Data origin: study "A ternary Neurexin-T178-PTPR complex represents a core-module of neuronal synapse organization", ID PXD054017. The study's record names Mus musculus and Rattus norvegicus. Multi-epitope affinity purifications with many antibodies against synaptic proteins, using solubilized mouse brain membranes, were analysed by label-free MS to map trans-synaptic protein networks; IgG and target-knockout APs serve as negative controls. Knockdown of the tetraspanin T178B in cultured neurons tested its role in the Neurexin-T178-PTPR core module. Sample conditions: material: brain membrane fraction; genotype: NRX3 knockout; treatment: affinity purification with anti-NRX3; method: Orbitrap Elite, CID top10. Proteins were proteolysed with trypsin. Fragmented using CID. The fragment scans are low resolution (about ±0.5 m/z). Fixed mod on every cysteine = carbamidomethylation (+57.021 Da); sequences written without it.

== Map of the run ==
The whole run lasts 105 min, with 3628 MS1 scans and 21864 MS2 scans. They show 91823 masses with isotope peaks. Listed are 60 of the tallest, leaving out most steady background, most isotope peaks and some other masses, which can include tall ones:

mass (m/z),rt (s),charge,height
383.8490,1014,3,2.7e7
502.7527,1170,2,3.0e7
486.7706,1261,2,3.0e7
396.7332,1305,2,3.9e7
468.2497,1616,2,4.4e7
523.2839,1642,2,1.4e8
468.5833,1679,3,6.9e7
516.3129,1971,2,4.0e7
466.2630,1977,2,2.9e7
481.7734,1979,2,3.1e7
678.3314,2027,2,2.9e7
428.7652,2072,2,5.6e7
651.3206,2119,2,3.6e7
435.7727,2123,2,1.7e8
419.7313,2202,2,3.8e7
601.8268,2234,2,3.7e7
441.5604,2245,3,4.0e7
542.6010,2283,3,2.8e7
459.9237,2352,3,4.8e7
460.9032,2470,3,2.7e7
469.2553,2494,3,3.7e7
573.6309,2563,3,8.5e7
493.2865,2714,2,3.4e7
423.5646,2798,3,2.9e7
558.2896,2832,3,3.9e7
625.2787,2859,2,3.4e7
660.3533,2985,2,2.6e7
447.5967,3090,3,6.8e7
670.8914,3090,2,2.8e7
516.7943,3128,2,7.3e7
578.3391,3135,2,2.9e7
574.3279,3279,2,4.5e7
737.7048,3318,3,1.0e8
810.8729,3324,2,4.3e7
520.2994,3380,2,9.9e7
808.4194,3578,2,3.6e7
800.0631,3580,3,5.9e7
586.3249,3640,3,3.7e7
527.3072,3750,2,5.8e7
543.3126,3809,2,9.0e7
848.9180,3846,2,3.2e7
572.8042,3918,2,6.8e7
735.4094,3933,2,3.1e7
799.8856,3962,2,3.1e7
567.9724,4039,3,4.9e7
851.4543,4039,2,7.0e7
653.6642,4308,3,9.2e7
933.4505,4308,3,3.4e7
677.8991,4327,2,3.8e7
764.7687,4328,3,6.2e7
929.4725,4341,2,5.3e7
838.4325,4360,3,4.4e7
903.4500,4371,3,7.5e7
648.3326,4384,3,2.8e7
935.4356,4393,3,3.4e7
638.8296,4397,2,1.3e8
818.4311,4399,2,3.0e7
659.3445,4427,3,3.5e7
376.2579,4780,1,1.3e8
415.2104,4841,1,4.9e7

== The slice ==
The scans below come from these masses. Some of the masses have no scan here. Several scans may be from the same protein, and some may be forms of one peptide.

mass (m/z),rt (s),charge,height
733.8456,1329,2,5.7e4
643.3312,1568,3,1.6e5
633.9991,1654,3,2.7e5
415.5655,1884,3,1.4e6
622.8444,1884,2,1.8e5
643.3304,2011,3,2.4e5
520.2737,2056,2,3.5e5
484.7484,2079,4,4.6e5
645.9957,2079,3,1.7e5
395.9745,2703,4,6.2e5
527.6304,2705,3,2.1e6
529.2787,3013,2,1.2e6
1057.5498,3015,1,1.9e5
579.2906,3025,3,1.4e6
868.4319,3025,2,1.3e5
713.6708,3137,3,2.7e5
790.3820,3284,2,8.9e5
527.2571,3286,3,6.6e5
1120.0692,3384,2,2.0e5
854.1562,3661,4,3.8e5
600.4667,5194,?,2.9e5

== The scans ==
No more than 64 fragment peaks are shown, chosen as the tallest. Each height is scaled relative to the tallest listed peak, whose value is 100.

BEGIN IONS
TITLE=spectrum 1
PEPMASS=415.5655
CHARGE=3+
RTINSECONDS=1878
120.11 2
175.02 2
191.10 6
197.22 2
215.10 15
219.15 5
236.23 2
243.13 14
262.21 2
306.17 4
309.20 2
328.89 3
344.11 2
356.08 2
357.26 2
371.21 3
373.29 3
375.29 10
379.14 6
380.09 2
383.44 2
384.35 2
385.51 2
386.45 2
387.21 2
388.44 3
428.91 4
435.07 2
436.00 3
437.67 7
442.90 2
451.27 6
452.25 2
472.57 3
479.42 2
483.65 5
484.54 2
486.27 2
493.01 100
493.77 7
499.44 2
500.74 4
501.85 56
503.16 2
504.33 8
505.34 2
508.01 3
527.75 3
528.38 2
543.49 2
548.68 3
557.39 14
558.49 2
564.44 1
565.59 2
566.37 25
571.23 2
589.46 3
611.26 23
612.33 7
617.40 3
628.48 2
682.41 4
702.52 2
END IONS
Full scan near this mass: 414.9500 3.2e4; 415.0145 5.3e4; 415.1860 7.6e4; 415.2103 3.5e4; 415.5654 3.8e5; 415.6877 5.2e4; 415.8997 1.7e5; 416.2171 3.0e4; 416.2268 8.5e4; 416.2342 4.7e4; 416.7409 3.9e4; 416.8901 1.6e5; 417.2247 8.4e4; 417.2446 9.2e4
Leading candidate: LEQEKLELSR, 0.99
Protein: Serine/threonine-protein kinase MRCK beta (Cdc42bpb, Q7TT50, Mus musculus)
Marked peaks:
| m/z | ion |
|---|---|
| 501.85 | y8^2+ |
| 566.37 | y9^2+ |
| 611.26 | b5-NH3 |
| 215.10 | a2 |
| 557.39 | y9-H2O^2+ |
| 243.13 | b2 |
| 375.29 | y3 |
| 504.33 | y4 |
| 612.33 | b5-NH3 13C |
| 373.29 | y6^2+ |
| 617.40 | y5 |
| 262.21 | y2 |
| 357.26 | y3-H2O |
| 175.02 | y1 |
| 505.34 | y4 13C |

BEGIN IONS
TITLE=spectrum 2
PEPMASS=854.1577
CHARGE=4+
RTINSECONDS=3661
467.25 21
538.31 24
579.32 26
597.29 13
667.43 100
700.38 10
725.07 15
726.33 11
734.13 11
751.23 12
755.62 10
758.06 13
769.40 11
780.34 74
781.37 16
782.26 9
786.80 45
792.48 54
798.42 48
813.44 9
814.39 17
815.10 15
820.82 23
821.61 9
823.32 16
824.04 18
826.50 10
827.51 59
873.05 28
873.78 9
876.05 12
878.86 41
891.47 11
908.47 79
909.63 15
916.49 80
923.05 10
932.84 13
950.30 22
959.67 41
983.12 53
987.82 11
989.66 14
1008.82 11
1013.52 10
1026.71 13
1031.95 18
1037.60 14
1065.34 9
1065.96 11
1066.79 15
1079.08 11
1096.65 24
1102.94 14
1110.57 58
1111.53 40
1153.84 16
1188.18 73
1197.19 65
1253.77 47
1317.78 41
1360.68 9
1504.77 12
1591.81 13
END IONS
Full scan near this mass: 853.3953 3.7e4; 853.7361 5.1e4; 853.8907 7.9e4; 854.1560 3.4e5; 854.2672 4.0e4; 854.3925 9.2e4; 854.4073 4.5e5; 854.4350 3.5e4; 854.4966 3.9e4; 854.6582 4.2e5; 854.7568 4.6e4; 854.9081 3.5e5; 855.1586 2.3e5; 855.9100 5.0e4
Leading candidate: SMTQSNTLTKDEDVQRDLENSLQIEAYER, 0.99
Protein: Serine/threonine-protein kinase MRCK beta (Cdc42bpb, Q7TT50, Mus musculus)
Marked peaks:
| m/z | ion |
|---|---|
| 667.43 | y5 |
| 908.47 | y7 |
| 780.34 | y6 |
| 1188.18 | b21-H2O^2+ |
| 1197.19 | b21^2+ |
| 983.12 | b26^3+ |
| 798.42 | b21^3+ |
| 1253.77 | b22^2+ |
| 959.67 | b25^3+ |
| 1317.78 | b23^2+ |
| 878.86 | b23^3+ |
| 579.32 | y14^3+ |
| 538.31 | y4 |
| 1096.65 | b19^2+ |
| 467.25 | y3 |
| 1153.84 | b20^2+ |
| 781.37 | y6 13C |
| 909.63 | y7 13C |
| 989.66 | y25^3+ |
| 932.84 | y15^2+ |
| 891.47 | y7-NH3 |
| 726.33 | b13^2+ |
| 1065.96 | y27^3+ |

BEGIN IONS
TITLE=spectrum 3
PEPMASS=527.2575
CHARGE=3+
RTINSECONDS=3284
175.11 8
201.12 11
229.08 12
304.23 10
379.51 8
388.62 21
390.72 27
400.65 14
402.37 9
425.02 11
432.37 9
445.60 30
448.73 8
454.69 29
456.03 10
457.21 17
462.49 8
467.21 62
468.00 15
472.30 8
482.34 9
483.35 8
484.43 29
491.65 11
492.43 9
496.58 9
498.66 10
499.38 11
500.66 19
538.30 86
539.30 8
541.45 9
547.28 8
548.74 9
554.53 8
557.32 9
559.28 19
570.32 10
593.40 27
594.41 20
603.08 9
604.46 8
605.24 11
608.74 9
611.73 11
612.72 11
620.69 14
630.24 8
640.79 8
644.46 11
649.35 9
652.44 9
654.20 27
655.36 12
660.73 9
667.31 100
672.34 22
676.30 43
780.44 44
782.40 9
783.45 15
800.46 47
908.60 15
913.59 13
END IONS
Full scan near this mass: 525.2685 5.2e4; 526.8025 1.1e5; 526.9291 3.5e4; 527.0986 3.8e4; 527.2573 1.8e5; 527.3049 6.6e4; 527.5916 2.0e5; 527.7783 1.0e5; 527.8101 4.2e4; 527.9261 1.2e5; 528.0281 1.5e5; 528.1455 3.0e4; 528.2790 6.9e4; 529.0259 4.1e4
Compared with scan 2, this peptide measures about 1833.85 Da lighter. The peaks in common include scan 2's y3, y4, y5 and y6. Moved by the same mass, divided by the ion's charge: that scan's b23^2+ to 400.65 (b7^2+ here).
Leading candidate: DLENSLQIEAYER, 0.99
Protein: Serine/threonine-protein kinase MRCK beta (Cdc42bpb, Q7TT50, Mus musculus)
Marked peaks:
| m/z | ion |
|---|---|
| 667.31 | y5 |
| 538.30 | y4 |
| 467.21 | y3 |
| 800.46 | b7 |
| 780.44 | y6 |
| 676.30 | y11^2+ |
| 454.69 | y7^2+ |
| 390.72 | y6^2+ |
| 672.34 | b6 |
| 559.28 | b5 |
| 457.21 | b8^2+ |
| 400.65 | b7^2+ |
| 913.59 | b8 |
| 229.08 | b2 |
| 201.12 | a2 |
| 304.23 | y2 |
| 782.40 | b7-H2O |
| 557.32 | b10^2+ |
| 649.35 | y5-H2O |
| 539.30 | y4 13C |
| 472.30 | b4 |
| 175.11 | y1 |

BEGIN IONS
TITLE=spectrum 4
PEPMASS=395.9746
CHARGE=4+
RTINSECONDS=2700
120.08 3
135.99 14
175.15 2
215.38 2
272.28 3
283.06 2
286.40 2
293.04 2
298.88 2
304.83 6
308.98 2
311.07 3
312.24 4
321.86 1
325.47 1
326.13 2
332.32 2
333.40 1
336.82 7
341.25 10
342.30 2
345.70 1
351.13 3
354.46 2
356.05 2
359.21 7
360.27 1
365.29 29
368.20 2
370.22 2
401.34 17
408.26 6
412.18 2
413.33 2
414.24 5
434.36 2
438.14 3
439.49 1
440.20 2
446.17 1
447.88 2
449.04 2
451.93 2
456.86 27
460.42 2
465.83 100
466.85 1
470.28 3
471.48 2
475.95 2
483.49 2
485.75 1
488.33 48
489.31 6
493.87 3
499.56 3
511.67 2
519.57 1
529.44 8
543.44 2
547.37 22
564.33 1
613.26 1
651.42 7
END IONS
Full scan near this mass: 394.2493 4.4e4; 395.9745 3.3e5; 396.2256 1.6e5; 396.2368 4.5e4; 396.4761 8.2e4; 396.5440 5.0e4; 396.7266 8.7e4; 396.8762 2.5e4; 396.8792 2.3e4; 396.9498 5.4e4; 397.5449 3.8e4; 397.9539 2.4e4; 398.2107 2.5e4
Leading candidate: KVLFYEEELVRR, 0.99
Protein: Serine/threonine-protein kinase MRCK beta (Cdc42bpb, Q7TT50, Mus musculus)
Marked peaks:
| m/z | ion |
|---|---|
| 465.83 | y7^2+ |
| 488.33 | b4 |
| 365.29 | y8^3+ |
| 456.86 | y7-H2O^2+ |
| 547.37 | y8^2+ |
| 401.34 | y6^2+ |
| 135.99 | immonium Y |
| 341.25 | b3 |
| 651.42 | b5 |
| 489.31 | b4 13C |
| 120.08 | immonium F |
| 470.28 | b4-H2O |

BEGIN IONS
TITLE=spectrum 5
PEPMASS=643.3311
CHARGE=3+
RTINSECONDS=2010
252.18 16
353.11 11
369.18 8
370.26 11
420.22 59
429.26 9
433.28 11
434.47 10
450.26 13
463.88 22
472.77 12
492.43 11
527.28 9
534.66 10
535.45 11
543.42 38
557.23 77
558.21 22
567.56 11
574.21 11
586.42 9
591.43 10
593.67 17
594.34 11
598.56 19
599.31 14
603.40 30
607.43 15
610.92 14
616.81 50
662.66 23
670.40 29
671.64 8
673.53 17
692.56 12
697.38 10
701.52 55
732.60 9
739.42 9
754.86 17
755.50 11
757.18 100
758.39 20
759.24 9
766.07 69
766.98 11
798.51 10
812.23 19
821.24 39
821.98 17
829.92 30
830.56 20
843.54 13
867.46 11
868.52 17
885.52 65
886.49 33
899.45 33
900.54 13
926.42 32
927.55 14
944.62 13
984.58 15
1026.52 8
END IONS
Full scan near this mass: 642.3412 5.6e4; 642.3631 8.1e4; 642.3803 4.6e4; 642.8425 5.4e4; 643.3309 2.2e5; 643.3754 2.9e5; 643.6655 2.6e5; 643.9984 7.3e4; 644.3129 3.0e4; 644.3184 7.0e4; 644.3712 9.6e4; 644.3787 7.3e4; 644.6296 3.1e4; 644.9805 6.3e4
Leading candidate: (+27.99)-KLQESTQTVQSLHGSTR, 0.70; or K(+27.99)LQESTQTVQSLHGSTR, 0.10
Localization is not certain.
Protein: Serine/threonine-protein kinase MRCK beta (Cdc42bpb, Q7TT50, Mus musculus)
Marked peaks (best match):
| m/z | ion |
|---|---|
| 757.18 | y7 |
| 557.23 | y5 |
| 766.07 | y14^2+ |
| 885.52 | y8 |
| 420.22 | y4 |
| 701.52 | y13^2+ |
| 543.42 | y10^2+ |
| 829.92 | y15^2+ |
| 670.40 | y6 |
| 558.21 | y5 13C |
| 754.86 | b13^2+ |
| 252.18 | b2-H2O |
| 984.58 | y9 |
| 607.43 | y11^2+ |
| 843.54 | b7 |
| 944.62 | b8 |
| 472.77 | b8^2+ |
| 370.26 | a3 |
| 697.38 | b6-H2O |
| 586.42 | b10^2+ or a5 |
| 739.42 | y7-H2O |
| 527.28 | b4 |

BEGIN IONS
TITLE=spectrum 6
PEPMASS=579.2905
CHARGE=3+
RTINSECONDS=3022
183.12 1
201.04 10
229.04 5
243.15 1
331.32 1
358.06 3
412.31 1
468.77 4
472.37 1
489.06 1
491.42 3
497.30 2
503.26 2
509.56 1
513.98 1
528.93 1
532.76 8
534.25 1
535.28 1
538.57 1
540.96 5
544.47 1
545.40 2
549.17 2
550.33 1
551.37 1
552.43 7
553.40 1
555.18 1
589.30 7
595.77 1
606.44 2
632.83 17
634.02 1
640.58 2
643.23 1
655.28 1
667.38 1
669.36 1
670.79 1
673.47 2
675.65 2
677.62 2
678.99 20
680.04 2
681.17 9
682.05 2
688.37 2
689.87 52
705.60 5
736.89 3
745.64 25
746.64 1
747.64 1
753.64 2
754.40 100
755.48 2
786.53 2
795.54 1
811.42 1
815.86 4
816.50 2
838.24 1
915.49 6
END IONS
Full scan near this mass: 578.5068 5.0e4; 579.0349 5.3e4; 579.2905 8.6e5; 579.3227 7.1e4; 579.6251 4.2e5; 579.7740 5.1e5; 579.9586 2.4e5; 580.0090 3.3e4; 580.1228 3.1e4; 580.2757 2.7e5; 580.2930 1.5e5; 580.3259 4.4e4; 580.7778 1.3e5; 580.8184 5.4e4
Compared with scan 3, this peptide measures about 156.10 Da heavier. Recurring here: scan 3's b2. Shifted by that mass, divided by the ion's charge: scan 3's y6^2+ to 468.77 (y7^2+ here), y7^2+ to 532.76 (y8^2+ here), y11^2+ to 754.40 (y12^2+ here).
Leading candidate: DLENSLQIEAYERR, 0.99
Protein: Serine/threonine-protein kinase MRCK beta (Cdc42bpb, Q7TT50, Mus musculus)
Marked peaks:
| m/z | ion |
|---|---|
| 754.40 | y12^2+ |
| 689.87 | y11^2+ |
| 745.64 | y12-H2O^2+ |
| 632.83 | y10^2+ |
| 201.04 | a2 |
| 681.17 | y11-H2O^2+ or y11-NH3^2+ |
| 532.76 | y8^2+ |
| 589.30 | y9^2+ |
| 229.04 | b2 |
| 468.77 | y7^2+ |
| 358.06 | b3 |
| 606.44 | y4-NH3 |

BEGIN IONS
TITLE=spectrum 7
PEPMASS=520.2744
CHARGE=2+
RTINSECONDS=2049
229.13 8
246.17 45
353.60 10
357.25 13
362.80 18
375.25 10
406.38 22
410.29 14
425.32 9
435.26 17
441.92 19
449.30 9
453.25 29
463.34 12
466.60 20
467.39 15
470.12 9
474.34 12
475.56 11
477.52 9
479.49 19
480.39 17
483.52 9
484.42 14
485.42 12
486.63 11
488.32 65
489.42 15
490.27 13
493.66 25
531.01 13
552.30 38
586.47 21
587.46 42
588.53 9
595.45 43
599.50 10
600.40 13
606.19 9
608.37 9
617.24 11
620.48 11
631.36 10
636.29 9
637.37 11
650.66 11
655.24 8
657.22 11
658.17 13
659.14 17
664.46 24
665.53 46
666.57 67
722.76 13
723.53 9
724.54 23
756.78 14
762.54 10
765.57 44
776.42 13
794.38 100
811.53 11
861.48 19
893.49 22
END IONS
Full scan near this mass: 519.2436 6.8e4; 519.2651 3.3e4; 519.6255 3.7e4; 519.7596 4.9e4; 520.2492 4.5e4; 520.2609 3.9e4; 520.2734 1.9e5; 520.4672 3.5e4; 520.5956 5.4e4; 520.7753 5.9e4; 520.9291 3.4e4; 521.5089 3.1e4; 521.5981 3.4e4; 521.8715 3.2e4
Leading candidate: (+27.99)-EASHVLEVK, 0.85
Protein: Serine/threonine-protein kinase MRCK beta (Cdc42bpb, Q7TT50, Mus musculus)
Marked peaks:
| m/z | ion |
|---|---|
| 794.38 | b7 |
| 488.32 | y4 |
| 246.17 | y2 |
| 587.46 | y5 |
| 552.30 | b5 |
| 453.25 | b4 |
| 724.54 | y6 |
| 406.38 | y7^2+ |
| 893.49 | b8 |
| 441.92 | y8^2+ |
| 362.80 | y6^2+ |
| 435.26 | b4-H2O |
| 489.42 | y4 13C |
| 357.25 | y3-H2O |
| 776.42 | b7-H2O |
| 811.53 | y7 |
| 375.25 | y3 |
| 588.53 | y5 13C |
| 229.13 | b2 |

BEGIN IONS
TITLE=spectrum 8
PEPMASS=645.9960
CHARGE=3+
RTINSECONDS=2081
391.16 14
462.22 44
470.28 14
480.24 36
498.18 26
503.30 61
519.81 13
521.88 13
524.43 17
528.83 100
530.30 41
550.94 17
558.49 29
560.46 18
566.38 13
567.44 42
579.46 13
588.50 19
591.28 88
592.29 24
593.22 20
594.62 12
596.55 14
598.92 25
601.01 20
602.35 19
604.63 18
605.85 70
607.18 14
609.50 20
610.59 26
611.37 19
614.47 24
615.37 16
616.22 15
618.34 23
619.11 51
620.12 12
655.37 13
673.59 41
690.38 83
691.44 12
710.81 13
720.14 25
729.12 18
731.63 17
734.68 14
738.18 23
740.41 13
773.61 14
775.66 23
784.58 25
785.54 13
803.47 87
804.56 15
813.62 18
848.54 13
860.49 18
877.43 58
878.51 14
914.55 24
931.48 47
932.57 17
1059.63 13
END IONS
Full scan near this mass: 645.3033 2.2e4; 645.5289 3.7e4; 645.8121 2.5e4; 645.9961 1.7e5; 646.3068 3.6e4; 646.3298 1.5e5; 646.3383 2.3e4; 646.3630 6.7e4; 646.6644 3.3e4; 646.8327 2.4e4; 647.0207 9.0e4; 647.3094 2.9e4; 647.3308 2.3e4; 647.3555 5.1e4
Leading candidate: (-17.03)-QEKEELHKQLVEASER, 0.99
Protein: Serine/threonine-protein kinase MRCK beta (Cdc42bpb, Q7TT50, Mus musculus)
Marked peaks:
| m/z | ion |
|---|---|
| 591.28 | y5 |
| 803.47 | y7 |
| 690.38 | y6 |
| 503.30 | b8^2+ |
| 877.43 | b7 |
| 931.48 | y8 |
| 462.22 | y4 |
| 567.44 | b9^2+ |
| 673.59 | b11^2+ |
| 530.30 | y9^2+ |
| 480.24 | b4-H2O or y12^3+ |
| 498.18 | b4 |
| 784.58 | y13^2+ |
| 598.92 | y10^2+ |
| 720.14 | y12^2+ |
| 592.29 | y5 13C |
| 738.18 | b12^2+ |
| 932.57 | y8 13C |
| 804.56 | y7 13C |
| 773.61 | b13^2+ |
| 391.16 | y3 |
| 878.51 | b7 13C |
| 655.37 | y11^2+ |
| 740.41 | b6 |
| 848.54 | y14^2+ |
| 1059.63 | y9 |
| 691.44 | y6 13C |

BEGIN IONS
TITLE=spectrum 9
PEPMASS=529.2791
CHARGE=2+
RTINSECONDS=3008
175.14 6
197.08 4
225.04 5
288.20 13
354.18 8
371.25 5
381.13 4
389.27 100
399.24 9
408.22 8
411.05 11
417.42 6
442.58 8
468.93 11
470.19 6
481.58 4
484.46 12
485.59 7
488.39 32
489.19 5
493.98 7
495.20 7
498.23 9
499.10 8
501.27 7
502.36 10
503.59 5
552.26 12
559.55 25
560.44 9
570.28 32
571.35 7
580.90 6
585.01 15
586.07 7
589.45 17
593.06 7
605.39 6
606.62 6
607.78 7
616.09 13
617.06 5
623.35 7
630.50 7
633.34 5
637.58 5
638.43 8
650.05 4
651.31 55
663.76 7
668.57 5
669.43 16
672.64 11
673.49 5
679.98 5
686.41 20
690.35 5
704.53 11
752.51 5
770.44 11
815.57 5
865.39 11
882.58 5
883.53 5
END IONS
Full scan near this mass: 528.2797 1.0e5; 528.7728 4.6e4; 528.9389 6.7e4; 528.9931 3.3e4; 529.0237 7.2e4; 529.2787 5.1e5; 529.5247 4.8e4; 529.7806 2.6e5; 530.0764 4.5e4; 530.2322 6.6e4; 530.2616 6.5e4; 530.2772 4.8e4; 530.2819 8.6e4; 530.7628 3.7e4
Leading candidate: (-17.03)-QLEDTVTLR, 0.99
Protein: Serine/threonine-protein kinase MRCK beta (Cdc42bpb, Q7TT50, Mus musculus)
Marked peaks:
| m/z | ion |
|---|---|
| 389.27 | y3 |
| 651.31 | b6-H2O |
| 488.39 | y4 |
| 570.28 | b5 |
| 686.41 | y6-H2O |
| 589.45 | y5 |
| 669.43 | b6 |
| 288.20 | y2 |
| 552.26 | b5-H2O |
| 704.53 | y6 |
| 770.44 | b7 |
| 865.39 | b8-H2O |
| 354.18 | b3 |
| 175.14 | y1 |
| 489.19 | y4 13C |
| 883.53 | b8 |
| 371.25 | y3-H2O |

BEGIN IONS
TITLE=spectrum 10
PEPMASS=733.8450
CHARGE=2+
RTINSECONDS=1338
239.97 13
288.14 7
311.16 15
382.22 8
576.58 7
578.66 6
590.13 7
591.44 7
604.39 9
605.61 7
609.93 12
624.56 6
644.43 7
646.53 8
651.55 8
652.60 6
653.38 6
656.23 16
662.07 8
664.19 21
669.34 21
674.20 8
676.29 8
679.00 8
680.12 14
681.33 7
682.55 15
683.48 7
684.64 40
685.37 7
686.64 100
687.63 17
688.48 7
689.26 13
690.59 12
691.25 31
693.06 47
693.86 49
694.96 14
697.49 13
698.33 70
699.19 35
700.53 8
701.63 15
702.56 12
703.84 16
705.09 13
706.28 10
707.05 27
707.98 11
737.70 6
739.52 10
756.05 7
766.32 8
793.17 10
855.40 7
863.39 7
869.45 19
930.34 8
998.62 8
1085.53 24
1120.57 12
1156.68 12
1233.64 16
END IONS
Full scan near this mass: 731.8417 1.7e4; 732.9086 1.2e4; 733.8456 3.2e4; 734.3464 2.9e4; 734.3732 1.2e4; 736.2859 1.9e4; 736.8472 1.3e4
Leading candidate: (+27.99)-GPGAASEHQQEISK, 0.85
Protein: Serine/threonine-protein kinase MRCK beta (Cdc42bpb, Q7TT50, Mus musculus)
Marked peaks:
| m/z | ion |
|---|---|
| 691.25 | y13^2+ |
| 1085.53 | y9 |
| 869.45 | y7 |
| 1233.64 | b12 |
| 311.16 | b4 |
| 239.97 | b3 |
| 1156.68 | y10 |
| 1120.57 | b11 |
| 604.39 | y5 |
| 998.62 | y8 |
| 382.22 | b5 |
| 863.39 | b9 |

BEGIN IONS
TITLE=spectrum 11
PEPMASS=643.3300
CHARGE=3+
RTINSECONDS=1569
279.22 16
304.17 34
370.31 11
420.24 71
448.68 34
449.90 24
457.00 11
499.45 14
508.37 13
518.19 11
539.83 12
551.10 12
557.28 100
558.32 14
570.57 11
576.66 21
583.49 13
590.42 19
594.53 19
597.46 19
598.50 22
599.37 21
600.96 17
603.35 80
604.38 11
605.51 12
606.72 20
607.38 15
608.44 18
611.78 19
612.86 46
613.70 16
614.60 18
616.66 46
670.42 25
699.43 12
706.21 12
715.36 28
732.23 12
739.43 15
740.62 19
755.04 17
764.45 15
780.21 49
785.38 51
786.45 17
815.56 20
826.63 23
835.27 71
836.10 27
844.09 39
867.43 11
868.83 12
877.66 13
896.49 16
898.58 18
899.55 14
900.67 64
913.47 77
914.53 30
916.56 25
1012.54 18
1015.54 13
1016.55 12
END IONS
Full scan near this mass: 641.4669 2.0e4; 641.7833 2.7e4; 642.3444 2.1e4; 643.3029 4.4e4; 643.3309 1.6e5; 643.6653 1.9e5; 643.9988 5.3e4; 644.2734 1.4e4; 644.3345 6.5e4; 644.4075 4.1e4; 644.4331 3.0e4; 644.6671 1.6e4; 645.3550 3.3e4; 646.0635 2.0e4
Leading candidate: KLQESTQTVQS(+27.99)LHGSTR, 0.90
Protein: Serine/threonine-protein kinase MRCK beta (Cdc42bpb, Q7TT50, Mus musculus)
Marked peaks:
| m/z | ion |
|---|---|
| 557.28 | y5 |
| 913.47 | y8 |
| 420.24 | y4 |
| 900.67 | y16^2+ |
| 785.38 | y7 |
| 780.21 | y14^2+ |
| 844.09 | y15^2+ |
| 914.53 | y8 13C |
| 715.36 | y13^2+ |
| 670.42 | y6 |
| 916.56 | b8 |
| 1012.54 | y9 |
| 755.04 | b13^2+ |
| 786.45 | y7 13C |
| 279.22 | y5^2+ |
| 896.49 | y8-NH3 |
| 499.45 | b9-H2O^2+ or b4 |
| 558.32 | y5 13C |
| 1015.54 | b9 |
| 877.66 | b16^2+ |
| 508.37 | b9^2+ |
| 370.31 | b3 |

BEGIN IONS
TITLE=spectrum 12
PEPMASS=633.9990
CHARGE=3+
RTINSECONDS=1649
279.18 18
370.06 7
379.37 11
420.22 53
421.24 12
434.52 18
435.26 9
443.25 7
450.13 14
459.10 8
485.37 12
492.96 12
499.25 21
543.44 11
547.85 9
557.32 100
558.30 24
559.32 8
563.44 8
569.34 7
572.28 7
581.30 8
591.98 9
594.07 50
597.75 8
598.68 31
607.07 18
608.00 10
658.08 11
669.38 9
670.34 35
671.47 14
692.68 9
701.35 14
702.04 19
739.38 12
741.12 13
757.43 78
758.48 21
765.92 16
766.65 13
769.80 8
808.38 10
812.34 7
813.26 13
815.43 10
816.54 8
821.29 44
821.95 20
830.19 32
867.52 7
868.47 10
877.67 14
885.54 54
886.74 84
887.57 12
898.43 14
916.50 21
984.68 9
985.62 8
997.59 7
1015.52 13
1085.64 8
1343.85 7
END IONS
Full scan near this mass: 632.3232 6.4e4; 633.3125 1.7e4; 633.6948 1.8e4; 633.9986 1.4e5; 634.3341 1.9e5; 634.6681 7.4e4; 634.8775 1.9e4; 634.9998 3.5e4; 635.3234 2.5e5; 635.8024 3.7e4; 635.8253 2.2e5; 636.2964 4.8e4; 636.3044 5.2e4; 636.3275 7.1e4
Compared with scan 11, the neutral mass is about 27.99 Da lighter. Shared peaks include scan 11's b8, b9, y4, y5, y5^2+ and y6. Moved by the same mass, divided by the ion's charge: scan 11's b13^2+ to 741.12, y7 to 757.43, y8 to 885.54, y9 to 984.68, y13^2+ to 701.35.
Leading candidate: KLQESTQTVQSLHGSTR, 0.99
Protein: Serine/threonine-protein kinase MRCK beta (Cdc42bpb, Q7TT50, Mus musculus)
Marked peaks:
| m/z | ion |
|---|---|
| 557.32 | y5 |
| 886.74 | y16^2+ |
| 757.43 | y7 |
| 885.54 | y8 |
| 420.22 | y4 |
| 670.34 | y6 |
| 830.19 | y15^2+ |
| 558.30 | y5 13C |
| 916.50 | b8 |
| 758.48 | y7 13C |
| 499.25 | b4 or b9-H2O^2+ |
| 607.07 | b11-H2O^2+ or y11^2+ |
| 279.18 | y5^2+ |
| 765.92 | y14^2+ |
| 701.35 | y13^2+ |
| 877.67 | y16-H2O^2+ |
| 671.47 | y6 13C |
| 741.12 | b13^2+ |
| 813.26 | b15^2+ |
| 1015.52 | b9 |
| 492.96 | y9^2+ |
| 739.38 | y7-H2O |
| 421.24 | y4 13C |
| 543.44 | y10^2+ |
| 658.08 | y12^2+ |
| 379.37 | y7^2+ |
| 815.43 | b7 |
| 868.47 | y8-NH3 |
| 669.38 | b6-H2O |
| 984.68 | y9 |
| 459.10 | b8^2+ |
| 563.44 | b10-H2O^2+ |
| 1085.64 | y10 |
| 569.34 | b5-NH3 |
| 997.59 | b9-H2O |
| 867.52 | y8-H2O |
| 443.25 | y8^2+ |
| 572.28 | b10^2+ |
| 1343.85 | b12 |

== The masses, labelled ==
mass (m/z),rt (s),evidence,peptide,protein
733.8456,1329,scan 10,(+27.99)-GPGAASEHQQEISK,Cdc42bpb
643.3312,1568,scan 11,KLQESTQTVQS(+27.99)LHGSTR,Cdc42bpb
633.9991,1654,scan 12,KLQESTQTVQSLHGSTR,Cdc42bpb
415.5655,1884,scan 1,LEQEKLELSR,Cdc42bpb
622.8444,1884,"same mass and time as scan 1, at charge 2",LEQEKLELSR,Cdc42bpb
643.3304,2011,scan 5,(+27.99)-KLQESTQTVQSLHGSTR (site uncertain),Cdc42bpb
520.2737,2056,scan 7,(+27.99)-EASHVLEVK,Cdc42bpb
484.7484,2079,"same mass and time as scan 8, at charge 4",(-17.03)-QEKEELHKQLVEASER,Cdc42bpb
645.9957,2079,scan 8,(-17.03)-QEKEELHKQLVEASER,Cdc42bpb
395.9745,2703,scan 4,KVLFYEEELVRR,Cdc42bpb
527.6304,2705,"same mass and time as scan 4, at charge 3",KVLFYEEELVRR,Cdc42bpb
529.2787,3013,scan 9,(-17.03)-QLEDTVTLR,Cdc42bpb
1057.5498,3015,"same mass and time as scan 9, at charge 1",(-17.03)-QLEDTVTLR,Cdc42bpb
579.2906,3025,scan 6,DLENSLQIEAYERR,Cdc42bpb
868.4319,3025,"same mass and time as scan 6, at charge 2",DLENSLQIEAYERR,Cdc42bpb
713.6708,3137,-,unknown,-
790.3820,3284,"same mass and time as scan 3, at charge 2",DLENSLQIEAYER,Cdc42bpb
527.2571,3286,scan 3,DLENSLQIEAYER,Cdc42bpb
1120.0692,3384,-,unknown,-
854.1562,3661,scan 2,SMTQSNTLTKDEDVQRDLENSLQIEAYER,Cdc42bpb
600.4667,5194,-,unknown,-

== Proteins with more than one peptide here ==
- Scans 1, 2, 3, 4, 5, 6, 7, 8, 9, 10, 11 and 12: 10 peptides of Serine/threonine-protein kinase MRCK beta (Cdc42bpb, Q7TT50, Mus musculus). These scans cover residues 417-446, 450-476, 510-518, 540-555, 672-685 and 693-713 of its 1713 residues.